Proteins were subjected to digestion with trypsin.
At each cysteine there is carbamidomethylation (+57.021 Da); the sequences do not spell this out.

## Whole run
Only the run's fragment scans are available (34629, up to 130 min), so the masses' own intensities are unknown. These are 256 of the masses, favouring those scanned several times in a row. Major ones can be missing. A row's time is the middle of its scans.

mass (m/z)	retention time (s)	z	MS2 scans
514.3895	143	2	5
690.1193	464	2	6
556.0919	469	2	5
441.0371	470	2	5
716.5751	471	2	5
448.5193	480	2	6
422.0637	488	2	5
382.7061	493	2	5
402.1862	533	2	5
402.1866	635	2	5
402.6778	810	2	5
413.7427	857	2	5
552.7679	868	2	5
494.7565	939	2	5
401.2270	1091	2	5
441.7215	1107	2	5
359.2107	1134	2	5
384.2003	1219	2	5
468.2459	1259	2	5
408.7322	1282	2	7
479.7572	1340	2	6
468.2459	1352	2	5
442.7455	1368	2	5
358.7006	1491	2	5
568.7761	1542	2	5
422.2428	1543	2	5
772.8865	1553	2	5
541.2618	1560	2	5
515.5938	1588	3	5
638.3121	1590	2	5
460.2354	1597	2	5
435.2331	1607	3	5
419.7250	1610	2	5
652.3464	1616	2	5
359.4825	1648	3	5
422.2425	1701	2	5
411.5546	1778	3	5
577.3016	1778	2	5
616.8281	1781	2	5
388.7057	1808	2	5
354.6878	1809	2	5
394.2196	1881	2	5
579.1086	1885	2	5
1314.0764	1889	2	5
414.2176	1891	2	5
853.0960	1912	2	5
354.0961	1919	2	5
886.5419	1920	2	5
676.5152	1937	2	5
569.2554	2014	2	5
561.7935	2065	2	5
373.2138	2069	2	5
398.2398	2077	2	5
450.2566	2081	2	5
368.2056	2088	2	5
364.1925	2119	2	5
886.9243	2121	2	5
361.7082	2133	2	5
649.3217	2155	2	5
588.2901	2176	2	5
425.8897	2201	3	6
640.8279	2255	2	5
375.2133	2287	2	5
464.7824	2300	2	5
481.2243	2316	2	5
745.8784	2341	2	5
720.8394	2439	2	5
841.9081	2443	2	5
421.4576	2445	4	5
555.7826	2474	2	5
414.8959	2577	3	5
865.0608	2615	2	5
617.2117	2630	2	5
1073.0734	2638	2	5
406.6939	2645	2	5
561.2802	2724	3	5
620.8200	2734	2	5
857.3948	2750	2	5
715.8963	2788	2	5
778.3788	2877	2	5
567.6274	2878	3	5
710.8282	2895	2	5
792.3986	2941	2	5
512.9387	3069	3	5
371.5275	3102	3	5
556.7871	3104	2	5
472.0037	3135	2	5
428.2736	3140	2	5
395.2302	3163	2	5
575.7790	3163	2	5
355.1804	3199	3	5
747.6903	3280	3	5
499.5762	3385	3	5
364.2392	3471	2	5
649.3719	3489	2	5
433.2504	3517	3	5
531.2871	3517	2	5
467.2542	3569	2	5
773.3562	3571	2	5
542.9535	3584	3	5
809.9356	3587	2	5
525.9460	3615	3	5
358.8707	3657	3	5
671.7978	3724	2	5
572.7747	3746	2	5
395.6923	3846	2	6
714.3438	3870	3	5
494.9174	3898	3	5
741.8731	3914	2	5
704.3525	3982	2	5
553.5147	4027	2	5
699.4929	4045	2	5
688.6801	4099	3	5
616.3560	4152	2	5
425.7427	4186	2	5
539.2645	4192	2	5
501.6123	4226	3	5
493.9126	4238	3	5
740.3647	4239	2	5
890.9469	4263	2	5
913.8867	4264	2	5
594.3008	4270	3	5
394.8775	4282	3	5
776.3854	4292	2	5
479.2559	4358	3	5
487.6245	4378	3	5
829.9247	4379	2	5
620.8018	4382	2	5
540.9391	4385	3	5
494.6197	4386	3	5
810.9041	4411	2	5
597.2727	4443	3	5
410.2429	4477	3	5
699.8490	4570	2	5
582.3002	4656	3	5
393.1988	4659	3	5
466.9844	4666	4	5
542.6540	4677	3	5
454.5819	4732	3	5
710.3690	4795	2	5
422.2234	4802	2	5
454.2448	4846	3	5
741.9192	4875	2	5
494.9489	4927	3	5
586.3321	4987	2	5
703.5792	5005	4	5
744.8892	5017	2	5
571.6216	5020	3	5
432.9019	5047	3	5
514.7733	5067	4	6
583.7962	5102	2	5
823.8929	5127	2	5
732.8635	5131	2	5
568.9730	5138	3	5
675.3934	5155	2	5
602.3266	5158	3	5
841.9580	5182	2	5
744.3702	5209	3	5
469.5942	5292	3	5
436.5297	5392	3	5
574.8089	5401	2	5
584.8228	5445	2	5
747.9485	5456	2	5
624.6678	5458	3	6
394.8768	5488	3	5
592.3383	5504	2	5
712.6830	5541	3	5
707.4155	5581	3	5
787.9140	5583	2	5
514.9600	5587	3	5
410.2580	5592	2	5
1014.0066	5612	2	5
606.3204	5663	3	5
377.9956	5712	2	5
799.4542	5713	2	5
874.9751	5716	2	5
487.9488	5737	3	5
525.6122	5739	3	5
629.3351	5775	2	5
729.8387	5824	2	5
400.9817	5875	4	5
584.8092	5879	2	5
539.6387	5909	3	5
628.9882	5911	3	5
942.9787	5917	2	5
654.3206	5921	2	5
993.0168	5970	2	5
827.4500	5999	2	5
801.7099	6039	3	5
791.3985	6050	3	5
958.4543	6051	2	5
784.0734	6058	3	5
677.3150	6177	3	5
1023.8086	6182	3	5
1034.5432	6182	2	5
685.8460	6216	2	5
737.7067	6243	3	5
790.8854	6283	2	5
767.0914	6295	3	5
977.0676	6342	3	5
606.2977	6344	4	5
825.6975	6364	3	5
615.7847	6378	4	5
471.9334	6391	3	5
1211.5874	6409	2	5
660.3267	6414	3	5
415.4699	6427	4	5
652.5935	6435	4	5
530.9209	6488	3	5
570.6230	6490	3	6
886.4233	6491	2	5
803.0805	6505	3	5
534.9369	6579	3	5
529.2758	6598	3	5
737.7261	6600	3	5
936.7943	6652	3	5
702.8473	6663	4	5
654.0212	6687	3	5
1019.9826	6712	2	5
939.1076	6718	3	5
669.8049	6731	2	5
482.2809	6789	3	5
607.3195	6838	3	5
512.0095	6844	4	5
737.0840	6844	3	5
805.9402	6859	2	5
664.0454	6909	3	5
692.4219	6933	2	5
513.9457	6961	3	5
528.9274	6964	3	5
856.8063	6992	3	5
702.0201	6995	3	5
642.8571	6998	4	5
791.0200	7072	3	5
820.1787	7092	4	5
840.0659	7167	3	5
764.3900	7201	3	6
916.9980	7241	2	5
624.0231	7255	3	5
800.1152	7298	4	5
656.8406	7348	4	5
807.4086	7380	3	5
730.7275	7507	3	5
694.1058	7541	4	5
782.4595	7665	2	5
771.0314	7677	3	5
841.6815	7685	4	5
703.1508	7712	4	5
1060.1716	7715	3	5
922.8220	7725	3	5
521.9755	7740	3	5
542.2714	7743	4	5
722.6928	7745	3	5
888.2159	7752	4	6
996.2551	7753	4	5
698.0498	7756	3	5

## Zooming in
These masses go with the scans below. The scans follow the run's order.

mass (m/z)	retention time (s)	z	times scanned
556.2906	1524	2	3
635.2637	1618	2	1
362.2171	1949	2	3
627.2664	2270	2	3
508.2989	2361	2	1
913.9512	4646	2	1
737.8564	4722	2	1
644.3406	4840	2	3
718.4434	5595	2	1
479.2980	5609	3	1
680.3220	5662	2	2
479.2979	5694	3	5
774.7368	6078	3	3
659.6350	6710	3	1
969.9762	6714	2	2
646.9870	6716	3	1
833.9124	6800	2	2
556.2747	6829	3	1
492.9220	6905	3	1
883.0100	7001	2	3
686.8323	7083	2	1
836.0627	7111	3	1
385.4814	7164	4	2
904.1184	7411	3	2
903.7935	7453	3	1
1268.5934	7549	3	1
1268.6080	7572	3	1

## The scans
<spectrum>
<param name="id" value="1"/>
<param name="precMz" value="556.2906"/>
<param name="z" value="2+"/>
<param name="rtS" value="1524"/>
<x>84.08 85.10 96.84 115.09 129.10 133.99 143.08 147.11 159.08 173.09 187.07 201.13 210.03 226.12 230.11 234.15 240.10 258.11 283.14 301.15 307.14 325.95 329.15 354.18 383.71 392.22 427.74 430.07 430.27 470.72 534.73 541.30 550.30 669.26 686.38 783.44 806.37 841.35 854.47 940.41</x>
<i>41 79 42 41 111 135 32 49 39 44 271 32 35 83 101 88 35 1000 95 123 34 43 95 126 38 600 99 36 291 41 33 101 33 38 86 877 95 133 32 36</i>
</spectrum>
Peak identities:
m/z 258.11: b3
m/z 783.44: y7
m/z 392.22: y7(2+)
m/z 430.27: y4
m/z 187.07: b2
m/z 354.18: PQQ internal
m/z 301.15: a4
m/z 129.10: y1-H2O
m/z 230.11: a3
m/z 541.30: y5-NH3
m/z 427.74: y8(2+)
m/z 329.15: b4
m/z 234.15: y2
m/z 686.38: y6
m/z 226.12: PQ internal
m/z 147.11: y1
m/z 115.09: AA-CO internal
m/z 84.08: immonium K-NH3
m/z 159.08: a2
m/z 383.71: y7-NH3(2+)
m/z 240.10: b3-H2O
m/z 550.30: PQQPV internal
m/z 854.47: y8
m/z 143.08: AA internal
Proposed sequence: ADAAPQQPVSK (confidence 0.99)

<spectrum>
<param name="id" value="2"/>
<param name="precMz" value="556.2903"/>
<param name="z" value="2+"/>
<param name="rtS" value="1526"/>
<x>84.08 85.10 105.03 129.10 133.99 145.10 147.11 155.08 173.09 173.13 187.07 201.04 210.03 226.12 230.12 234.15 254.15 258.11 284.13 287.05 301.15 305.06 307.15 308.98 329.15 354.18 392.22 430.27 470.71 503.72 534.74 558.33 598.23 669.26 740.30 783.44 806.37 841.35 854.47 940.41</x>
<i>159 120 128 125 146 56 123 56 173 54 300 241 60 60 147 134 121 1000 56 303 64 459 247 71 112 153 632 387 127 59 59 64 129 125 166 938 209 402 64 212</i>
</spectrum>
The same precursor as scan 1 and at about the same time. Shared peaks include that scan's b3, b4, y1, y2, y4, y7, y7(2+) and y8.
Peak identities:
m/z 258.11: b3
m/z 783.44: y7
m/z 392.22: y7(2+)
m/z 430.27: y4
m/z 187.07: b2
m/z 84.08: immonium K-NH3
m/z 354.18: PQQ internal
m/z 230.12: a3
m/z 234.15: y2
m/z 129.10: y1-H2O
m/z 147.11: y1
m/z 329.15: b4
m/z 558.33: y5
m/z 301.15: a4
m/z 854.47: y8
m/z 226.12: PQ internal
Proposed sequence: ADAAPQQPVSK (confidence 0.99)

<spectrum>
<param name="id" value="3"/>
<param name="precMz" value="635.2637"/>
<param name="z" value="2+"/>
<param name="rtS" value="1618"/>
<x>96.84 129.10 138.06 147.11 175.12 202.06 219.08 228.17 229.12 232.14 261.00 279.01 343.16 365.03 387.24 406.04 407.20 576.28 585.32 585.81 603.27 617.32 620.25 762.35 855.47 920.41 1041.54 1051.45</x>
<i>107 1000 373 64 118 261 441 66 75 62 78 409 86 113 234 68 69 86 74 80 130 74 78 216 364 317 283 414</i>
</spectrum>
Peak identities:
m/z 219.08: b2
m/z 1051.45: y11
m/z 920.41: y10
m/z 762.35: y8
m/z 603.27: prec-CH4SO(2+)
m/z 175.12: y1
m/z 576.28: y6
m/z 232.14: y2
Proposed sequence: AM[Oxidation]MGTGEASGEGR (confidence 0.99)

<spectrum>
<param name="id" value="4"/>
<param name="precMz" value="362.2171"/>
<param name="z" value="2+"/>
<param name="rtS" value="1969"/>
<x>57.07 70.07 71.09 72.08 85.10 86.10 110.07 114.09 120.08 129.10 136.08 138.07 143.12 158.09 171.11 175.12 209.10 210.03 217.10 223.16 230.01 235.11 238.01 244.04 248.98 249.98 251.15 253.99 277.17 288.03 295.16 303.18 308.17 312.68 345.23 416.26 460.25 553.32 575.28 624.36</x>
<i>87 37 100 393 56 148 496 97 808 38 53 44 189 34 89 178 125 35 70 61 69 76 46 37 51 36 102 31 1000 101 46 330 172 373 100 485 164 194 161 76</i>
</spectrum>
Peak identities: -
Proposed sequence: unknown

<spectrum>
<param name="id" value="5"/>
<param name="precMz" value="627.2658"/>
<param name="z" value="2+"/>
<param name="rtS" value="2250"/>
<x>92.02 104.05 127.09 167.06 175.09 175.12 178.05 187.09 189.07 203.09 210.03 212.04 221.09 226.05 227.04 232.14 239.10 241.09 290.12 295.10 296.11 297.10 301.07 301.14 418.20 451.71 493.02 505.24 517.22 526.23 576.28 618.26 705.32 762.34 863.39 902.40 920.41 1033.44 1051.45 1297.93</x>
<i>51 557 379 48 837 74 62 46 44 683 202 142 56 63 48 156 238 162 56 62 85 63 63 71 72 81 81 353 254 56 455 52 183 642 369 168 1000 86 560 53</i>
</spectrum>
Relative to scan 3, this peptide measures about 16.00 Da lighter. The peaks in common include scan 3's y1, y2, y6, y8, y10 and y11. Shifted by that mass: that scan's b2 to 203.09.
Peak identities:
m/z 920.41: y10
m/z 175.09: a2
m/z 203.09: b2
m/z 762.34: y8
m/z 1051.45: y11
m/z 104.05: immonium M
m/z 576.28: y6
m/z 863.39: y9
m/z 505.24: y5
m/z 517.22: y11-H2O(2+)
m/z 705.32: y7
m/z 902.40: y10-H2O
m/z 232.14: y2
m/z 1033.44: y11-H2O
m/z 451.71: y10-H2O(2+)
m/z 175.12: y1
m/z 418.20: y4
m/z 290.12: MGT internal
m/z 526.23: y11(2+)
m/z 618.26: prec-H2O(2+)
m/z 189.07: MG internal
Proposed sequence: AMMGTGEASGEGR (confidence 0.99)

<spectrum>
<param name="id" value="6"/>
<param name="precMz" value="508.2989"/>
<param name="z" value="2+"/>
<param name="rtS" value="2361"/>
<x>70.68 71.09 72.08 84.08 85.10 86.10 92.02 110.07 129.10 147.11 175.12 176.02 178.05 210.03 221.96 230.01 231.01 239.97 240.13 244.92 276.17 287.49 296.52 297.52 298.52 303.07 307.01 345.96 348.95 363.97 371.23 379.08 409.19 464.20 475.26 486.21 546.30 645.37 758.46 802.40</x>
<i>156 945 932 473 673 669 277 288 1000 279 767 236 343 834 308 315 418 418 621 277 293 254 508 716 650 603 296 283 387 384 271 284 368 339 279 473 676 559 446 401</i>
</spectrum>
Peak identities:
m/z 72.08: immonium V
m/z 175.12: y1
m/z 546.30: y6
m/z 86.10: immonium L/I
m/z 240.13: b2-H2O
m/z 645.37: y7
m/z 84.08: immonium K-NH3
m/z 758.46: y8
m/z 475.26: y5
m/z 371.23: b3
Proposed sequence: EKIVAAASAR (confidence 0.95)

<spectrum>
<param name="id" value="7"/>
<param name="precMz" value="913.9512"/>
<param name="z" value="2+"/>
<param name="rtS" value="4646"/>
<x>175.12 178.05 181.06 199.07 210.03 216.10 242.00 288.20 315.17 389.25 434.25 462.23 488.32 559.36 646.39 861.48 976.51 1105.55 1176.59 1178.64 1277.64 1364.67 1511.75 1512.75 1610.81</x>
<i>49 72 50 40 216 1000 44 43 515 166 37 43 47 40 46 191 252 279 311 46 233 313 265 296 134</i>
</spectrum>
Peak identities: -
Proposed sequence: unidentified
Some peaks fit a peptide that may have been co-isolated: SQVFSTAEDSQSAVTIR, 2+, precursor 913.45. Ions: y1 175.12, b2 216.10, y2 288.20, b3 315.17, y3 389.25, b4 462.23, y4 488.32, y6 646.39, y8 861.48, y10 1105.55, y11 1176.59, y12 1277.64, y13 1364.67, y15 1610.81

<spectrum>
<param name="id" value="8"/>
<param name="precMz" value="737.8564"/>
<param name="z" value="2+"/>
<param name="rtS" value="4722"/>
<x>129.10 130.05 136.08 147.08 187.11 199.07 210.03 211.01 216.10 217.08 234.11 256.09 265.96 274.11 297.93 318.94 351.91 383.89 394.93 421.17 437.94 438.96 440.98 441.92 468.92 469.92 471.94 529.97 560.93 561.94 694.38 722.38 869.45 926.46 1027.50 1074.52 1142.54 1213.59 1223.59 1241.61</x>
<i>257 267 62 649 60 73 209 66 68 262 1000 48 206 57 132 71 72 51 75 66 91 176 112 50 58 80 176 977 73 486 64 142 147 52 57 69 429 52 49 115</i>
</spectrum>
Peak identities:
m/z 234.11: y2
m/z 147.08: y1
m/z 1142.54: b10
m/z 130.05: y1-NH3
m/z 217.08: y2-NH3
m/z 869.45: b7
m/z 722.38: b6
m/z 1241.61: b11
m/z 216.10: y2-H2O
m/z 421.17: FGTD internal
m/z 694.38: a6
m/z 136.08: immonium Y
m/z 187.11: VS internal
m/z 274.11: GTD internal
m/z 926.46: b8
m/z 256.09: GTD-H2O internal
Proposed sequence: KISETYFGTDVSQ (confidence 0.99)

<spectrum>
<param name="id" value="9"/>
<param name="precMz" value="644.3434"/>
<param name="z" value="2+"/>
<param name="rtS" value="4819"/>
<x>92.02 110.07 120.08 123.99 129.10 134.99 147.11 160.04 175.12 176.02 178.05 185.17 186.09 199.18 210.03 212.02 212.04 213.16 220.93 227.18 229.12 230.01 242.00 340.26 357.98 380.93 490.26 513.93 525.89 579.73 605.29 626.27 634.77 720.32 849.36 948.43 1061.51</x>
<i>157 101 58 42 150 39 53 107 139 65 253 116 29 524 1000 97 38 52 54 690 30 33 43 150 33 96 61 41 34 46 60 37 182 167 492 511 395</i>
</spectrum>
Peak identities:
m/z 227.18: b2
m/z 199.18: a2
m/z 948.43: y8
m/z 849.36: y7
m/z 1061.51: y9
m/z 720.32: y6
m/z 340.26: b3
m/z 175.12: y1
m/z 185.17: IV-CO internal
m/z 490.26: y4
m/z 605.29: y5
m/z 213.16: IV internal
m/z 229.12: VE internal
Proposed sequence: LLIVEDDESVR (confidence 0.99)

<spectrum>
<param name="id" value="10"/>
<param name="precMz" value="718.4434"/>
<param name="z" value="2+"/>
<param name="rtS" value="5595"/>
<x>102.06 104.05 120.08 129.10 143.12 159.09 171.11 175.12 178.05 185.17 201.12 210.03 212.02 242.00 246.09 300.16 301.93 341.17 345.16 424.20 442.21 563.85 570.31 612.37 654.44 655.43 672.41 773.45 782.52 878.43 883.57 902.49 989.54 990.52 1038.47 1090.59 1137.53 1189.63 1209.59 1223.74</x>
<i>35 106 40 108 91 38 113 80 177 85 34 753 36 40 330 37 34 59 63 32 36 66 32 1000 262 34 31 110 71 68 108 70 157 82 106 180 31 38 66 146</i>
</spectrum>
Peak identities:
m/z 612.37: y11(2+)
m/z 654.44: y6
m/z 1223.74: y11
m/z 883.57: y8
m/z 185.17: a2
m/z 175.12: y1
m/z 782.52: y7
m/z 563.85: y10(2+)
m/z 341.17: PGW internal
m/z 159.09: immonium W
m/z 442.21: PGWT internal
m/z 570.31: PGWTK internal
Proposed sequence: LVPGWTKPIIVGR (confidence 0.99)
Probable co-eluting peptide: MNVTSETAALLER, 2+, precursor 717.87. Ions: b2 246.09, b3 345.16, y6 672.41, y9 989.54, y10 1090.59

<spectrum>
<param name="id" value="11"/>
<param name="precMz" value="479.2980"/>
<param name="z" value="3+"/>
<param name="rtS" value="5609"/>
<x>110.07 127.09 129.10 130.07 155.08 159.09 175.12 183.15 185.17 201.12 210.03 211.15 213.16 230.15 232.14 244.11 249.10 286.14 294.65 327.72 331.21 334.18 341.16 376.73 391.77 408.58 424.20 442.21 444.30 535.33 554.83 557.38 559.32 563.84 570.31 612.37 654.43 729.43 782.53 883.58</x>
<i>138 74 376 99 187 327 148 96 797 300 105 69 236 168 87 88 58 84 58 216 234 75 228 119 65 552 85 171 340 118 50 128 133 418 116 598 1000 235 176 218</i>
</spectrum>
Same neutral mass as scan 10, at another charge and at about the same time. Recurring here: scan 10's y1, y6, y7, y8, y10(2+) and y11(2+).
Peak identities:
m/z 654.43: y6
m/z 185.17: a2
m/z 612.37: y11(2+)
m/z 408.58: y11(3+)
m/z 563.84: y10(2+)
m/z 444.30: y4
m/z 159.09: immonium W
m/z 213.16: b2
m/z 331.21: y3
m/z 341.16: PGW internal
m/z 883.58: y8
m/z 327.72: y6(2+)
m/z 155.08: PG internal
m/z 782.53: y7
m/z 442.21: PGWT internal
m/z 230.15: TK internal
m/z 175.12: y1
m/z 557.38: y5
m/z 535.33: y9(2+)
m/z 570.31: PGWTK internal
m/z 183.15: PI-CO internal
m/z 244.11: GW internal
m/z 232.14: y2
m/z 127.09: PG-CO internal
m/z 211.15: PI internal
m/z 391.77: y7(2+)
m/z 554.83: y10-H2O(2+)
Proposed sequence: LVPGWTKPIIVGR (confidence 0.99)

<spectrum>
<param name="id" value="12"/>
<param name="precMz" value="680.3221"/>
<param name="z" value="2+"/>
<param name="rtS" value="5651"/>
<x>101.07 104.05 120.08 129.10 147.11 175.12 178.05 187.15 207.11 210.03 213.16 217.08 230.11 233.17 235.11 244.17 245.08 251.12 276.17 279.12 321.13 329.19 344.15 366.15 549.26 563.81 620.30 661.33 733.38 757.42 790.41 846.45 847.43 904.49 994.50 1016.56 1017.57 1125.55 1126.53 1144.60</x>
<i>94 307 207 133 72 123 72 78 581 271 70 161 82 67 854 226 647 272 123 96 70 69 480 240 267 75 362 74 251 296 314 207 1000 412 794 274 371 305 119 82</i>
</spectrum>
Peak identities:
m/z 847.43: y9
m/z 235.11: b2
m/z 994.50: y10
m/z 207.11: a2
m/z 620.30: y6
m/z 790.41: y8
m/z 104.05: immonium M
m/z 1125.55: y11
m/z 251.12: FM-CO internal
m/z 549.26: y5
m/z 366.15: b3
m/z 120.08: immonium F
m/z 175.12: y1
m/z 276.17: y2
m/z 279.12: FM internal
Proposed sequence: SFMFGGLASGETR (confidence 0.99)
Probable co-eluting peptide: DEVLFGTNQLPK, 2+, precursor 680.86. Ions: y1 147.11, y2 244.17, b2 245.08, b3 344.15, y7 757.42, y8 904.49, y9 1017.57

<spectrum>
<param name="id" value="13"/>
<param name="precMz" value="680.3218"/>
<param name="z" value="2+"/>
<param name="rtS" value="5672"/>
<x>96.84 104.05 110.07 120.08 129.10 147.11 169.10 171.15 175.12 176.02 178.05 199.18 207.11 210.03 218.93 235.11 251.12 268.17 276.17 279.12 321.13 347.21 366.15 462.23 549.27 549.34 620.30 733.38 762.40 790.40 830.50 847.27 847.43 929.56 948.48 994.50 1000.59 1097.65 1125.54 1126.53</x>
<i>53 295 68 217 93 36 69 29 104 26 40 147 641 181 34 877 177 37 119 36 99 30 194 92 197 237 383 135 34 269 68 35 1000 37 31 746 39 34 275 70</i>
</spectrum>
Same precursor as scan 12 and at about the same time. Shared peaks include scan 12's y1, y2, y5, y6, y8, y9, y10 and y11.
Peak identities:
m/z 847.43: y9
m/z 235.11: b2
m/z 994.50: y10
m/z 207.11: a2
m/z 620.30: y6
m/z 104.05: immonium M
m/z 1125.54: y11
m/z 790.40: y8
m/z 120.08: immonium F
m/z 549.27: y5
m/z 366.15: b3
m/z 251.12: FM-CO internal
m/z 733.38: y7
m/z 276.17: y2
m/z 175.12: y1
m/z 462.23: y4
m/z 279.12: FM internal
Proposed sequence: SFMFGGLASGETR (confidence 0.99)

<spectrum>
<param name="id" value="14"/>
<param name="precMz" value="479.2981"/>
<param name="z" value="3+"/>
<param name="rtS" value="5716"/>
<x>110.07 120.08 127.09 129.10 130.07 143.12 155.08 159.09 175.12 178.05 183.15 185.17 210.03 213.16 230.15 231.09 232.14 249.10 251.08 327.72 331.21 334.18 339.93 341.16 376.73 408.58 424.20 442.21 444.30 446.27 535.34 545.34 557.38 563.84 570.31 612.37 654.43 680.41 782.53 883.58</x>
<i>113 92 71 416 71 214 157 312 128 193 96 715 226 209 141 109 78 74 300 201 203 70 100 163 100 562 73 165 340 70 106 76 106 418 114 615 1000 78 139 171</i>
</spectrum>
The same neutral mass as scan 10, in a different charge state, but 2 min later. The peaks in common include that scan's y1, y6, y7, y8, y10(2+) and y11(2+).
Peak identities:
m/z 654.43: y6
m/z 185.17: a2
m/z 612.37: y11(2+)
m/z 408.58: y11(3+)
m/z 563.84: y10(2+)
m/z 444.30: y4
m/z 159.09: immonium W
m/z 213.16: b2
m/z 331.21: y3
m/z 327.72: y6(2+)
m/z 883.58: y8
m/z 442.21: PGWT internal
m/z 341.16: PGW internal
m/z 155.08: PG internal
m/z 230.15: TK internal
m/z 782.53: y7
m/z 175.12: y1
m/z 570.31: PGWTK internal
m/z 535.34: y9(2+)
m/z 557.38: y5
m/z 232.14: y2
m/z 127.09: PG-CO internal
Proposed sequence: LVPGWTKPIIVGR (confidence 0.99)

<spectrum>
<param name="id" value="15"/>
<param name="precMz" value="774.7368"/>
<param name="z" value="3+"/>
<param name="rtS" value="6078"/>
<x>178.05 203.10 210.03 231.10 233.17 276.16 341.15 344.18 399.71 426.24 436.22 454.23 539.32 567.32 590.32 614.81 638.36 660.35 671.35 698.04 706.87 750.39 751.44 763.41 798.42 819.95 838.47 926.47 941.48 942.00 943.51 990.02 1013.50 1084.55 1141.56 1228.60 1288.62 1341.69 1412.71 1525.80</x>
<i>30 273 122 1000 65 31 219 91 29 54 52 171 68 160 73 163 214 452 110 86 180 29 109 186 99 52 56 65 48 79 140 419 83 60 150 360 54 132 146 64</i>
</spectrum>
Peak identities:
m/z 231.10: b2
m/z 660.35: y22(3+)
m/z 990.02: y22(2+)
m/z 1228.60: y14
m/z 203.10: a2
m/z 341.15: PGGE internal
m/z 763.41: y17(2+)
m/z 706.87: y16(2+)
m/z 454.23: PGGEL internal
m/z 614.81: y14(2+)
m/z 567.32: PGGELL internal
m/z 1141.56: y13
m/z 1412.71: y16
m/z 1341.69: y15
m/z 671.35: y15(2+)
m/z 798.42: y8
m/z 344.18: b3
m/z 698.04: y23(3+)
m/z 1013.50: y11
m/z 590.32: y6
m/z 926.47: y10
m/z 1525.80: y17
m/z 1084.55: y12
m/z 819.95: y18(2+)
m/z 941.48: y21(2+)
m/z 276.16: y2
m/z 399.71: y8(2+)
Proposed sequence: TELPGGELLAISGASGAHAATAAEK (confidence 0.99)

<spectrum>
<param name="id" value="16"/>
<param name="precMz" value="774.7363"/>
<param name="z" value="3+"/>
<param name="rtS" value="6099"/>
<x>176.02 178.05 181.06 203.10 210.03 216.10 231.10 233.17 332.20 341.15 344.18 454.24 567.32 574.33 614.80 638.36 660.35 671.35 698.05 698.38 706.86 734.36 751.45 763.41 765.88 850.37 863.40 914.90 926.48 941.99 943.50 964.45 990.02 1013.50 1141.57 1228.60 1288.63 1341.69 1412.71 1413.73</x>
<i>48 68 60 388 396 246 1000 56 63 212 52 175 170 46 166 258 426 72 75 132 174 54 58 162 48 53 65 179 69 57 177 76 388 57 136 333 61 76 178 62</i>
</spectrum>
Same precursor as scan 15 and at about the same time. Shared peaks include that scan's y15, y15(2+), y16, y16(2+), y17(2+), y22(2+), y22(3+) and y23(3+).
Peak identities:
m/z 231.10: b2
m/z 660.35: y22(3+)
m/z 203.10: a2
m/z 990.02: y22(2+)
m/z 1228.60: y14
m/z 216.10: SGA internal
m/z 341.15: PGGE internal
m/z 1412.71: y16
m/z 706.86: y16(2+)
m/z 567.32: PGGELL internal
m/z 614.80: y14(2+)
m/z 763.41: y17(2+)
m/z 1141.57: y13
m/z 698.38: y23(3+) 13C
m/z 1341.69: y15
m/z 698.05: y23(3+)
m/z 671.35: y15(2+)
m/z 926.48: y10
m/z 1013.50: y11
m/z 344.18: b3
Proposed sequence: TELPGGELLAISGASGAHAATAAEK (confidence 0.90)

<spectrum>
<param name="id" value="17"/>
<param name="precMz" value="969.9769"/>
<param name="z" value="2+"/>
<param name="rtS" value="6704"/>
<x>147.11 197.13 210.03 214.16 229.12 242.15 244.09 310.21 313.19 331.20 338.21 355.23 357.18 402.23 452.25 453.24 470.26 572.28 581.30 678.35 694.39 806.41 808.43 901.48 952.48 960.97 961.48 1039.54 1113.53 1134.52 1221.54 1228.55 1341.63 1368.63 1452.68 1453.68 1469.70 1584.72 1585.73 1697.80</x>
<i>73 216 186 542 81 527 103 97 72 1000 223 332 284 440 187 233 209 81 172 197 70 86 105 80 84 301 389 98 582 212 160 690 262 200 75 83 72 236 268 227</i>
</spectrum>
Peak identities:
m/z 331.20: y3
m/z 1228.55: y11
m/z 1113.53: y10
m/z 214.16: a2
m/z 242.15: b2
m/z 402.23: y4
m/z 961.48: prec-NH3(2+)
m/z 355.23: b3
m/z 960.97: prec-H2O(2+)
m/z 357.18: LDQ internal
m/z 1585.73: y14 13C
m/z 1341.63: y12
m/z 1584.72: y14
m/z 453.24: b4-NH3
m/z 1697.80: y15
m/z 338.21: b3-NH3
m/z 470.26: b4
m/z 678.35: y6
m/z 452.25: b4-H2O
m/z 581.30: b5-NH3
m/z 808.43: b7-H2O
m/z 244.09: DQ internal
m/z 806.41: y7
m/z 952.48: b9-H2O
m/z 1453.68: y13-NH3 13C
m/z 229.12: LD internal
m/z 1452.68: y13-NH3
m/z 147.11: y1
m/z 313.19: y3-H2O
m/z 1469.70: y13
m/z 694.39: b6-NH3
Proposed sequence: QLLDQLDGSYQFEAPSK (confidence 0.99)

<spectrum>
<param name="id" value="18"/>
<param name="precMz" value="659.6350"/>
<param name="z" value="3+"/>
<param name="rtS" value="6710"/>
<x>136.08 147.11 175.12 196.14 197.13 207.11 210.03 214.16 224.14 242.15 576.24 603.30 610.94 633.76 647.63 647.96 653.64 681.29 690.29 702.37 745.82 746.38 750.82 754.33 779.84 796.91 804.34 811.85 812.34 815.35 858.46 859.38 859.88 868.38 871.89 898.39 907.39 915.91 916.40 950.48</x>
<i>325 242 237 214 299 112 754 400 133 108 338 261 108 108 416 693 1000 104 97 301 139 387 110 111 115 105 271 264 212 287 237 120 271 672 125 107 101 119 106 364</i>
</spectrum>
Peak identities:
m/z 653.64: prec-H2O(3+)
m/z 868.38: y15(2+)
m/z 214.16: a2
m/z 576.24: y10(2+)
m/z 136.08: immonium Y
m/z 859.88: y15-NH3(2+)
m/z 811.85: y14(2+)
m/z 147.11: y1
m/z 745.82: y13-NH3(2+)
m/z 224.14: b2-H2O
m/z 859.38: y15-H2O(2+)
m/z 915.91: y16-H2O(2+)
m/z 754.33: y13(2+)
m/z 242.15: b2
m/z 633.76: y11(2+)
m/z 916.40: y16-NH3(2+)
m/z 681.29: y12-H2O(2+)
m/z 690.29: y12(2+)
Proposed sequence: QLLDQLDGSYQFEAPSK + a calcium ion in place of two protons (+37.947 Da) (site open) (confidence 0.35) or other (confidence 0.65)

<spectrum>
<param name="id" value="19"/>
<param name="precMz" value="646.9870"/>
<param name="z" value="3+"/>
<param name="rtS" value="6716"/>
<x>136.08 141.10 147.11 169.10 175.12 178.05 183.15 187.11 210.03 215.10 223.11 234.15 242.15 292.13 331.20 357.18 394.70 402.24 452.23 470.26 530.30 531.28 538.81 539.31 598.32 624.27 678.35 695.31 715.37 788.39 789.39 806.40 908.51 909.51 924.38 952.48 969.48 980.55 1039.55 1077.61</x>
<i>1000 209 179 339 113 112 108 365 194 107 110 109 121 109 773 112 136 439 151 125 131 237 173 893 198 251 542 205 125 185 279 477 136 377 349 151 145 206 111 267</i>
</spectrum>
The same neutral mass as scan 17, in a different charge state and at about the same time. The peaks in common include that scan's b2, b4, y1, y3, y4 and y6.
Peak identities:
m/z 136.08: immonium Y
m/z 331.20: y3
m/z 678.35: y6
m/z 402.24: y4
m/z 169.10: AP internal
m/z 789.39: y7-NH3
m/z 531.28: y5
m/z 141.10: AP-CO internal
m/z 598.32: b5
m/z 147.11: y1
m/z 952.48: b9-H2O
m/z 394.70: y7-H2O(2+)
m/z 470.26: b4
m/z 242.15: b2
m/z 357.18: LDQ internal
m/z 292.13: YQ internal
m/z 234.15: y2
Proposed sequence: QLLDQLDGSYQFEAPSK (confidence 0.99)

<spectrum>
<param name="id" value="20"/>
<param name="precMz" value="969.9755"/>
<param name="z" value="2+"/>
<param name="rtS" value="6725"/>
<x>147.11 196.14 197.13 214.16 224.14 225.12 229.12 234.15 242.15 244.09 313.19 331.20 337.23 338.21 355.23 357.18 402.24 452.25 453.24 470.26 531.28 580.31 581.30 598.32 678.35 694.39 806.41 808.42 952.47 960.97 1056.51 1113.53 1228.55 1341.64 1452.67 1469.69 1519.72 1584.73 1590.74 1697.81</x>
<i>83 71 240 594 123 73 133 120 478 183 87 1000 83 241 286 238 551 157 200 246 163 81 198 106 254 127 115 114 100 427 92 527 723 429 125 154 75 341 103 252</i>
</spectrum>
Same neutral mass as scan 19, in a different charge state and at about the same time. Shared peaks include that scan's b4, b5, y1, y2, y3, y4, y5 and y6.
Peak identities:
m/z 331.20: y3
m/z 1228.55: y11
m/z 214.16: a2
m/z 402.24: y4
m/z 1113.53: y10
m/z 242.15: b2
m/z 1341.64: y12
m/z 960.97: prec-H2O(2+)
m/z 1584.73: y14
m/z 355.23: b3
m/z 678.35: y6
m/z 1697.81: y15
m/z 470.26: b4
m/z 338.21: b3-NH3
m/z 357.18: LDQ internal
m/z 453.24: b4-NH3
m/z 581.30: b5-NH3
m/z 244.09: DQ internal
m/z 531.28: y5
m/z 452.25: b4-H2O
m/z 1469.69: y13
m/z 229.12: LD internal
m/z 694.39: b6-NH3
m/z 1452.67: y13-NH3
m/z 224.14: b2-H2O
m/z 234.15: y2
m/z 806.41: y7
m/z 808.42: b7-H2O
m/z 598.32: b5
m/z 1590.74: b14-H2O
m/z 952.47: b9-H2O
m/z 1056.51: y9
m/z 313.19: y3-H2O
m/z 147.11: y1
m/z 337.23: b3-H2O
m/z 580.31: b5-H2O
m/z 1519.72: b13-H2O
m/z 225.12: b2-NH3
Proposed sequence: QLLDQLDGSYQFEAPSK (confidence 0.99)

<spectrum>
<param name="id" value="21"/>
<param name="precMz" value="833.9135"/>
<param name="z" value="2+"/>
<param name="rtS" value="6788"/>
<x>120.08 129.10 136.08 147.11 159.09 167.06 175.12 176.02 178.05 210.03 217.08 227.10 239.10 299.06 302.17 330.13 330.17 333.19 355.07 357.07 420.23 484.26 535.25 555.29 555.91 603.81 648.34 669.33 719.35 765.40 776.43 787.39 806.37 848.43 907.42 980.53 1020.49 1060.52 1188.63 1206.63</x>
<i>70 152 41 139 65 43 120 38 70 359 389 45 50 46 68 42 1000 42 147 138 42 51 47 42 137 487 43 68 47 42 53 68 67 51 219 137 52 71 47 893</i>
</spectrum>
Peak identities:
m/z 330.17: b3
m/z 1206.63: y10
m/z 603.81: y10(2+)
m/z 217.08: b2
m/z 129.10: y1-H2O
m/z 147.11: y1
m/z 980.53: y8
m/z 120.08: immonium F
m/z 669.33: y11(2+)
m/z 302.17: a3
m/z 159.09: immonium W
m/z 776.43: y6
m/z 535.25: y4
m/z 1188.63: y10-H2O
m/z 227.10: PE internal
m/z 648.34: y5
m/z 420.23: y3
m/z 555.29: y9(2+)
m/z 333.19: y2
Proposed sequence: TDLMPEGFKIDSWK (confidence 0.99)

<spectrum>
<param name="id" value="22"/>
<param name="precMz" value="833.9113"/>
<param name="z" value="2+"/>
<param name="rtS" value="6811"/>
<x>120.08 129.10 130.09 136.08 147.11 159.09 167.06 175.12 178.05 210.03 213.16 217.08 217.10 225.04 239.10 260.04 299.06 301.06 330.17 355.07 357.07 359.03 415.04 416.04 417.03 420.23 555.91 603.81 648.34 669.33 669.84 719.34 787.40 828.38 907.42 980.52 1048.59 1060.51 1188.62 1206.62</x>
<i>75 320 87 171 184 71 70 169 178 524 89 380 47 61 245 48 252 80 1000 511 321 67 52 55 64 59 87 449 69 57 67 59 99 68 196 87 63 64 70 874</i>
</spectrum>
The same precursor as scan 21 and at about the same time. The peaks in common include scan 21's b2, b3, y1, y5, y8, y10, y10(2+) and y11(2+).
Peak identities:
m/z 330.17: b3
m/z 1206.62: y10
m/z 603.81: y10(2+)
m/z 217.08: b2
m/z 129.10: y1-H2O
m/z 147.11: y1
m/z 130.09: y1-NH3
m/z 980.52: y8
m/z 120.08: immonium F
m/z 159.09: immonium W
m/z 1188.62: y10-H2O
m/z 648.34: y5
m/z 669.33: y11(2+)
Proposed sequence: TDLMPEGFKIDSWK (confidence 0.99)

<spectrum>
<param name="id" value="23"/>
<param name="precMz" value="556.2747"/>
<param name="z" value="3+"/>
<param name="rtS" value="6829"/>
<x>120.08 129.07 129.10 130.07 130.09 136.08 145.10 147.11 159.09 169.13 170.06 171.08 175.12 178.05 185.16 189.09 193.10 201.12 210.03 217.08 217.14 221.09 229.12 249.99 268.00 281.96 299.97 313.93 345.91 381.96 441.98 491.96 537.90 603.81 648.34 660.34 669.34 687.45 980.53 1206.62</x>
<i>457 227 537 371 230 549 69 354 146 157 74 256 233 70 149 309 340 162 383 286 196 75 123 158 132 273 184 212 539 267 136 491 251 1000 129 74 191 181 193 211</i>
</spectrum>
Same neutral mass as scan 22, in a different charge state and at about the same time. Recurring here: that scan's b2, y1, y5, y8, y10, y10(2+) and y11(2+).
Peak identities:
m/z 603.81: y10(2+)
m/z 129.10: y1-H2O
m/z 120.08: immonium F
m/z 147.11: y1
m/z 189.09: a2
m/z 217.08: b2
m/z 130.09: y1-NH3
m/z 1206.62: y10
m/z 980.53: y8
m/z 669.34: y11(2+)
m/z 159.09: immonium W
m/z 648.34: y5
Proposed sequence: TDLMPEGFKIDSWK (confidence 0.90)

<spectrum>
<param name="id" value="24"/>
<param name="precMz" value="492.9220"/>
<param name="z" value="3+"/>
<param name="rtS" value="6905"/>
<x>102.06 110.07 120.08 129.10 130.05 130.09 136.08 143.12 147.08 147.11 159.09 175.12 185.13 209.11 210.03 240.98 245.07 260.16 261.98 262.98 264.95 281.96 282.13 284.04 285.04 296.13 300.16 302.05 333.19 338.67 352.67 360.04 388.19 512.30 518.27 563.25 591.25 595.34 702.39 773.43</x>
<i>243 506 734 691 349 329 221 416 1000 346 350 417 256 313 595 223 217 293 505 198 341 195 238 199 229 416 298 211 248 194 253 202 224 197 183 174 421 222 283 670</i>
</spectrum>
Peak identities:
m/z 129.10: y1-H2O
m/z 773.43: y7
m/z 110.07: immonium H
m/z 591.25: b5
m/z 296.13: b5(2+)
m/z 159.09: immonium W
m/z 147.11: y1
m/z 130.09: y1-NH3
m/z 209.11: b2
m/z 702.39: y6
m/z 352.67: b6(2+)
m/z 333.19: y2
m/z 388.19: b7(2+)
m/z 518.27: y4
m/z 563.25: a5
Proposed sequence: AHMNHLAALGQWK (confidence 0.99)

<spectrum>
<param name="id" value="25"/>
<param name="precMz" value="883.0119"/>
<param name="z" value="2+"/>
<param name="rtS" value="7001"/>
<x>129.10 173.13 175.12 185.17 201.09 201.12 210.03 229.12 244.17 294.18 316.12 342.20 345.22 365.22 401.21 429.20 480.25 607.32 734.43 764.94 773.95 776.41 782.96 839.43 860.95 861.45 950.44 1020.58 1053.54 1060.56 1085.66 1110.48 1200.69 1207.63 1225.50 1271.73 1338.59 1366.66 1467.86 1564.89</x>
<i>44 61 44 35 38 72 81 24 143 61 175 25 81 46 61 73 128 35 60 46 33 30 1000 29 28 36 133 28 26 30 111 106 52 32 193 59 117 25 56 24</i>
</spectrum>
Peak identities: -
Proposed sequence: no reliable match
Some peaks fit a peptide that may have been co-isolated: AEDIIDCPMDFDGLR, 2+, precursor 883.89. Ions: y1 175.12, b2 201.09, b3 316.12, y3 345.22, b4 429.20, y5 607.32, y8 950.44, y9 1110.48, y10 1225.50, y11 1338.59

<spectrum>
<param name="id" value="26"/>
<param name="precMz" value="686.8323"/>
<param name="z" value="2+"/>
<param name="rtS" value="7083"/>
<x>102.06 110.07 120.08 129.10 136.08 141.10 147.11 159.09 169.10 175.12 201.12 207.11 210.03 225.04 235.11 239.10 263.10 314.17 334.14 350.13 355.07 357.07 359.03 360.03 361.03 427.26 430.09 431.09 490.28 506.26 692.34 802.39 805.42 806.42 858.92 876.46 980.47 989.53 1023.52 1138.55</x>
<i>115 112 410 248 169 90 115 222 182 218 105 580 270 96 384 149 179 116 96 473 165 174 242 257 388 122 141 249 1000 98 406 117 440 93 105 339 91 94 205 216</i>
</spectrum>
Peak identities:
m/z 490.28: y4
m/z 207.11: a2
m/z 350.13: b3
m/z 805.42: y7
m/z 120.08: immonium F
m/z 692.34: y6
m/z 235.11: b2
m/z 876.46: y8
m/z 175.12: y1
m/z 1138.55: y10
m/z 1023.52: y9
m/z 263.10: FD internal
m/z 201.12: IS internal
m/z 334.14: DFA internal
Proposed sequence: SFDFAISDPFAR (confidence 0.99)

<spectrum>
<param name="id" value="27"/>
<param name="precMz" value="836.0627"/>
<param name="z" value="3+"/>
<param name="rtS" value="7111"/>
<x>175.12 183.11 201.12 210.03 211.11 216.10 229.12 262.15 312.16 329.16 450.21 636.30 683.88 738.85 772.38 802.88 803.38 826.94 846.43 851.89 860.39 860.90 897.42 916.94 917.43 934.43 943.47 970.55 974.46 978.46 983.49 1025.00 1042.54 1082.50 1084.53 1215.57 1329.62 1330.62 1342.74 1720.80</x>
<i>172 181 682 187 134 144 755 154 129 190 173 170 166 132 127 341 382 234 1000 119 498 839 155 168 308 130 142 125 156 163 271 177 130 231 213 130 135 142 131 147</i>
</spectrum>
Peak identities:
m/z 846.43: y7
m/z 860.90: y15(2+) 13C
m/z 229.12: b2
m/z 201.12: a2
m/z 860.39: y15(2+)
m/z 803.38: y14(2+) 13C
m/z 802.88: y14(2+)
m/z 983.49: y8
m/z 1084.53: y9
m/z 450.21: y4
m/z 175.12: y1
m/z 636.30: y5
m/z 916.94: y16(2+)
m/z 216.10: TN internal
m/z 1330.62: y11 13C
m/z 1329.62: y11
m/z 211.11: b2-H2O
m/z 738.85: y12(2+)
m/z 1215.57: y10
m/z 851.89: y15-NH3(2+)
Proposed sequence: EVIDTNLN[Deamidated]GAFNMTHPLWSGMR with an M+2 precursor (confidence 0.90)

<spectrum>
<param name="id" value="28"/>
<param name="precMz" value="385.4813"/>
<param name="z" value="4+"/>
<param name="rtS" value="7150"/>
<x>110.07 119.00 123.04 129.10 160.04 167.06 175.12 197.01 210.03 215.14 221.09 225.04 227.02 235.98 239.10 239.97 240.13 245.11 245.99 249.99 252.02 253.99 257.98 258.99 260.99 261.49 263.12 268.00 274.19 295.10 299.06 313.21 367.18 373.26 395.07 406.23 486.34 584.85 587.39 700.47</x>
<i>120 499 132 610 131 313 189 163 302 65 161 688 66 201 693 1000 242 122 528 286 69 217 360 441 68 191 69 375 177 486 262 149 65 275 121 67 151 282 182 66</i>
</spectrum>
Peak identities:
m/z 584.85: y10(2+)
m/z 373.26: y3
m/z 175.12: y1
m/z 587.39: y5
m/z 274.19: y2
m/z 486.34: y4
m/z 110.07: immonium H
m/z 700.47: y6
m/z 215.14: a2
Proposed sequence: IEKPFSHLTIVVR (confidence 0.90)

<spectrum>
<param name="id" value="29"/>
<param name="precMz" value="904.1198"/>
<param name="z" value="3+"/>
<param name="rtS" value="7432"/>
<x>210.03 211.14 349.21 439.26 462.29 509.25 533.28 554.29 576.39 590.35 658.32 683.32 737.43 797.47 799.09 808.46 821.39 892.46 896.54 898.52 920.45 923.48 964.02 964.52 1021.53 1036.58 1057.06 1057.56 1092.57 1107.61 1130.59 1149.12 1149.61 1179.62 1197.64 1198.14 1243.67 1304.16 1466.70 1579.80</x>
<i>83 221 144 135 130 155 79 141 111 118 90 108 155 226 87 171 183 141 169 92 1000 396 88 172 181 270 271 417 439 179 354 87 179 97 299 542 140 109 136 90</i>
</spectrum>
Peak identities:
m/z 920.45: b8
m/z 923.48: y8
m/z 1130.59: b10
m/z 1036.58: y9
m/z 211.14: PI internal
m/z 821.39: b7
m/z 1107.61: y10
m/z 808.46: y7
m/z 509.25: b9(2+)
m/z 737.43: y6
m/z 349.21: y3
m/z 554.29: PILDD internal
m/z 892.46: a8
m/z 1243.67: b11
m/z 1466.70: y13
m/z 439.26: PILD internal
m/z 462.29: y4
m/z 590.35: y5
m/z 683.32: PILDDE internal
m/z 1579.80: y14
m/z 658.32: b6
Proposed sequence: DTGRVEYVPILDDEALDAFQLTTK with an M+1 precursor (confidence 0.90)

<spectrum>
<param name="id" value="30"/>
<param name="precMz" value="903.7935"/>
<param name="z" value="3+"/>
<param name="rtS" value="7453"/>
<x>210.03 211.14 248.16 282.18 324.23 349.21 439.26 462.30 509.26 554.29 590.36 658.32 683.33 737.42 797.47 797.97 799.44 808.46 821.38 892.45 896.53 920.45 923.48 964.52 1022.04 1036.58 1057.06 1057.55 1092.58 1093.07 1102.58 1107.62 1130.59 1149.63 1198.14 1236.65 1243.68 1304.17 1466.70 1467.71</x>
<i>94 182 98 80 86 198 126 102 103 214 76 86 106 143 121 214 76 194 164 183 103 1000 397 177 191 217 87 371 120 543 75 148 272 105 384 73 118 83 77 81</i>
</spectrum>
Peak identities:
m/z 920.45: b8
m/z 923.48: y8
m/z 1130.59: b10
m/z 1036.58: y9
m/z 554.29: PILDD internal
m/z 349.21: y3
m/z 808.46: y7
m/z 892.45: a8
m/z 211.14: PI internal
m/z 821.38: b7
m/z 1107.62: y10
m/z 737.42: y6
m/z 439.26: PILD internal
m/z 1243.68: b11
m/z 683.33: PILDDE internal
m/z 509.26: b9(2+)
m/z 462.30: y4
m/z 248.16: y2
m/z 658.32: b6
m/z 324.23: PIL internal
m/z 1467.71: y13 13C
m/z 1466.70: y13
m/z 590.36: y5
m/z 1236.65: y11
Proposed sequence: DTGRVEYVPILDDEALDAFQLTTK (confidence 0.99)

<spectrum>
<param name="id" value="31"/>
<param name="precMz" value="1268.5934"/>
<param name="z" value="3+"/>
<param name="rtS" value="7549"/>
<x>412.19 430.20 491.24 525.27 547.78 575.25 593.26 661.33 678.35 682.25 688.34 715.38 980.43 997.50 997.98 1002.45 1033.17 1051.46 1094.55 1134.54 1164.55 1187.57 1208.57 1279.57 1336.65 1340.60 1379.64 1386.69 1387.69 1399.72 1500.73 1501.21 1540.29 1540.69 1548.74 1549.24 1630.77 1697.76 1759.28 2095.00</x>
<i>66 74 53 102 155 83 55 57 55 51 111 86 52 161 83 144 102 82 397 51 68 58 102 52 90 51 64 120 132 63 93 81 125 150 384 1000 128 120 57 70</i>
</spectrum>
Peak identities:
m/z 1549.24: y28(2+)
m/z 1540.69: y28-NH3(2+)
m/z 1630.77: y29(2+)
m/z 1697.76: y15
m/z 688.34: b7-H2O
m/z 525.27: b6-H2O
m/z 1051.46: y9
m/z 2095.00: y19
m/z 1164.55: y10
m/z 1759.28: y32(2+)
m/z 980.43: y8
m/z 1279.57: y11
m/z 682.25: y5
Proposed sequence: IATEGAYPPYNN[Deamidated]LTSDGKLVGFDVDIANALCDEMK with an M+1 precursor (confidence 0.45) or IATEGAYPPYN[Deamidated]NLTSDGKLVGFDVDIANALCDEMK with an M+1 precursor (confidence 0.45)

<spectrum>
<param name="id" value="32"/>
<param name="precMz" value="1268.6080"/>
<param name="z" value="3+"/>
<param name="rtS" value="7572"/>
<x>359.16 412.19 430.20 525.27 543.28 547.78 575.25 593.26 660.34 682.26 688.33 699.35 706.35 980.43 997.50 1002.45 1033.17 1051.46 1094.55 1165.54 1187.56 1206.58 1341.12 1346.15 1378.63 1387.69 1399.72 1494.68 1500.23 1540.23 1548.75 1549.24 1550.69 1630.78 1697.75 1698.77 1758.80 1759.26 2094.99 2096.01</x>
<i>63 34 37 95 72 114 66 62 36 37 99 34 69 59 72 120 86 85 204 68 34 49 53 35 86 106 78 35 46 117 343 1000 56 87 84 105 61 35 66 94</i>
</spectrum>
Peak identities:
m/z 1549.24: y28(2+) 13C
m/z 1548.75: y28(2+)
m/z 1540.23: y28-NH3(2+)
m/z 688.33: b7-H2O
m/z 525.27: b6-H2O
m/z 1378.63: y12
m/z 1051.46: y9
m/z 1697.75: y15
m/z 543.28: b6
m/z 706.35: b7
m/z 2094.99: y19
m/z 359.16: ATEG internal
m/z 1758.80: y32(2+)
m/z 980.43: y8
m/z 1500.23: y27(2+)
m/z 682.26: y5
m/z 699.35: PPYNNL internal
Proposed sequence: IATEGAYPPYNNLTSDGKLVGFDVDIANALCDEMK with an M+2 precursor (confidence 0.80) or other (confidence 0.20)

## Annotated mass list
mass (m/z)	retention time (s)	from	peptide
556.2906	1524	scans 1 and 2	ADAAPQQPVSK
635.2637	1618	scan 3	AM[Oxidation]MGTGEASGEGR
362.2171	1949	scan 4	unassigned
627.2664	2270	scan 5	AMMGTGEASGEGR
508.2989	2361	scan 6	EKIVAAASAR
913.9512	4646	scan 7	unassigned
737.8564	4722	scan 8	KISETYFGTDVSQ
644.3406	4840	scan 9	LLIVEDDESVR
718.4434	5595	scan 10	LVPGWTKPIIVGR
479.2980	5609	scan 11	LVPGWTKPIIVGR
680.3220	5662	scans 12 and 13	SFMFGGLASGETR
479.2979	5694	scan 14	LVPGWTKPIIVGR
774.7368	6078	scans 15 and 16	TELPGGELLAISGASGAHAATAAEK
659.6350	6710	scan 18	QLLDQLDGSYQFEAPSK + a calcium ion in place of two protons (+37.947 Da) (site open) (only a guess)
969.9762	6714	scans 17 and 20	QLLDQLDGSYQFEAPSK
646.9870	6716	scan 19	QLLDQLDGSYQFEAPSK
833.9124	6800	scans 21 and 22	TDLMPEGFKIDSWK
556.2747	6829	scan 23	TDLMPEGFKIDSWK
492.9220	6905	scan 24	AHMNHLAALGQWK
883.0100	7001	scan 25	unassigned
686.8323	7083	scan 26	SFDFAISDPFAR
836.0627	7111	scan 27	EVIDTNLN[Deamidated]GAFNMTHPLWSGMR with an M+2 precursor
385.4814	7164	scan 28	IEKPFSHLTIVVR
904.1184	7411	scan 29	DTGRVEYVPILDDEALDAFQLTTK with an M+1 precursor
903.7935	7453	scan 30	DTGRVEYVPILDDEALDAFQLTTK
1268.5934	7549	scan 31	IATEGAYPPYNN[Deamidated]LTSDGKLVGFDVDIANALCDEMK with an M+1 precursor (uncertain)
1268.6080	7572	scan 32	IATEGAYPPYNNLTSDGKLVGFDVDIANALCDEMK with an M+2 precursor (uncertain)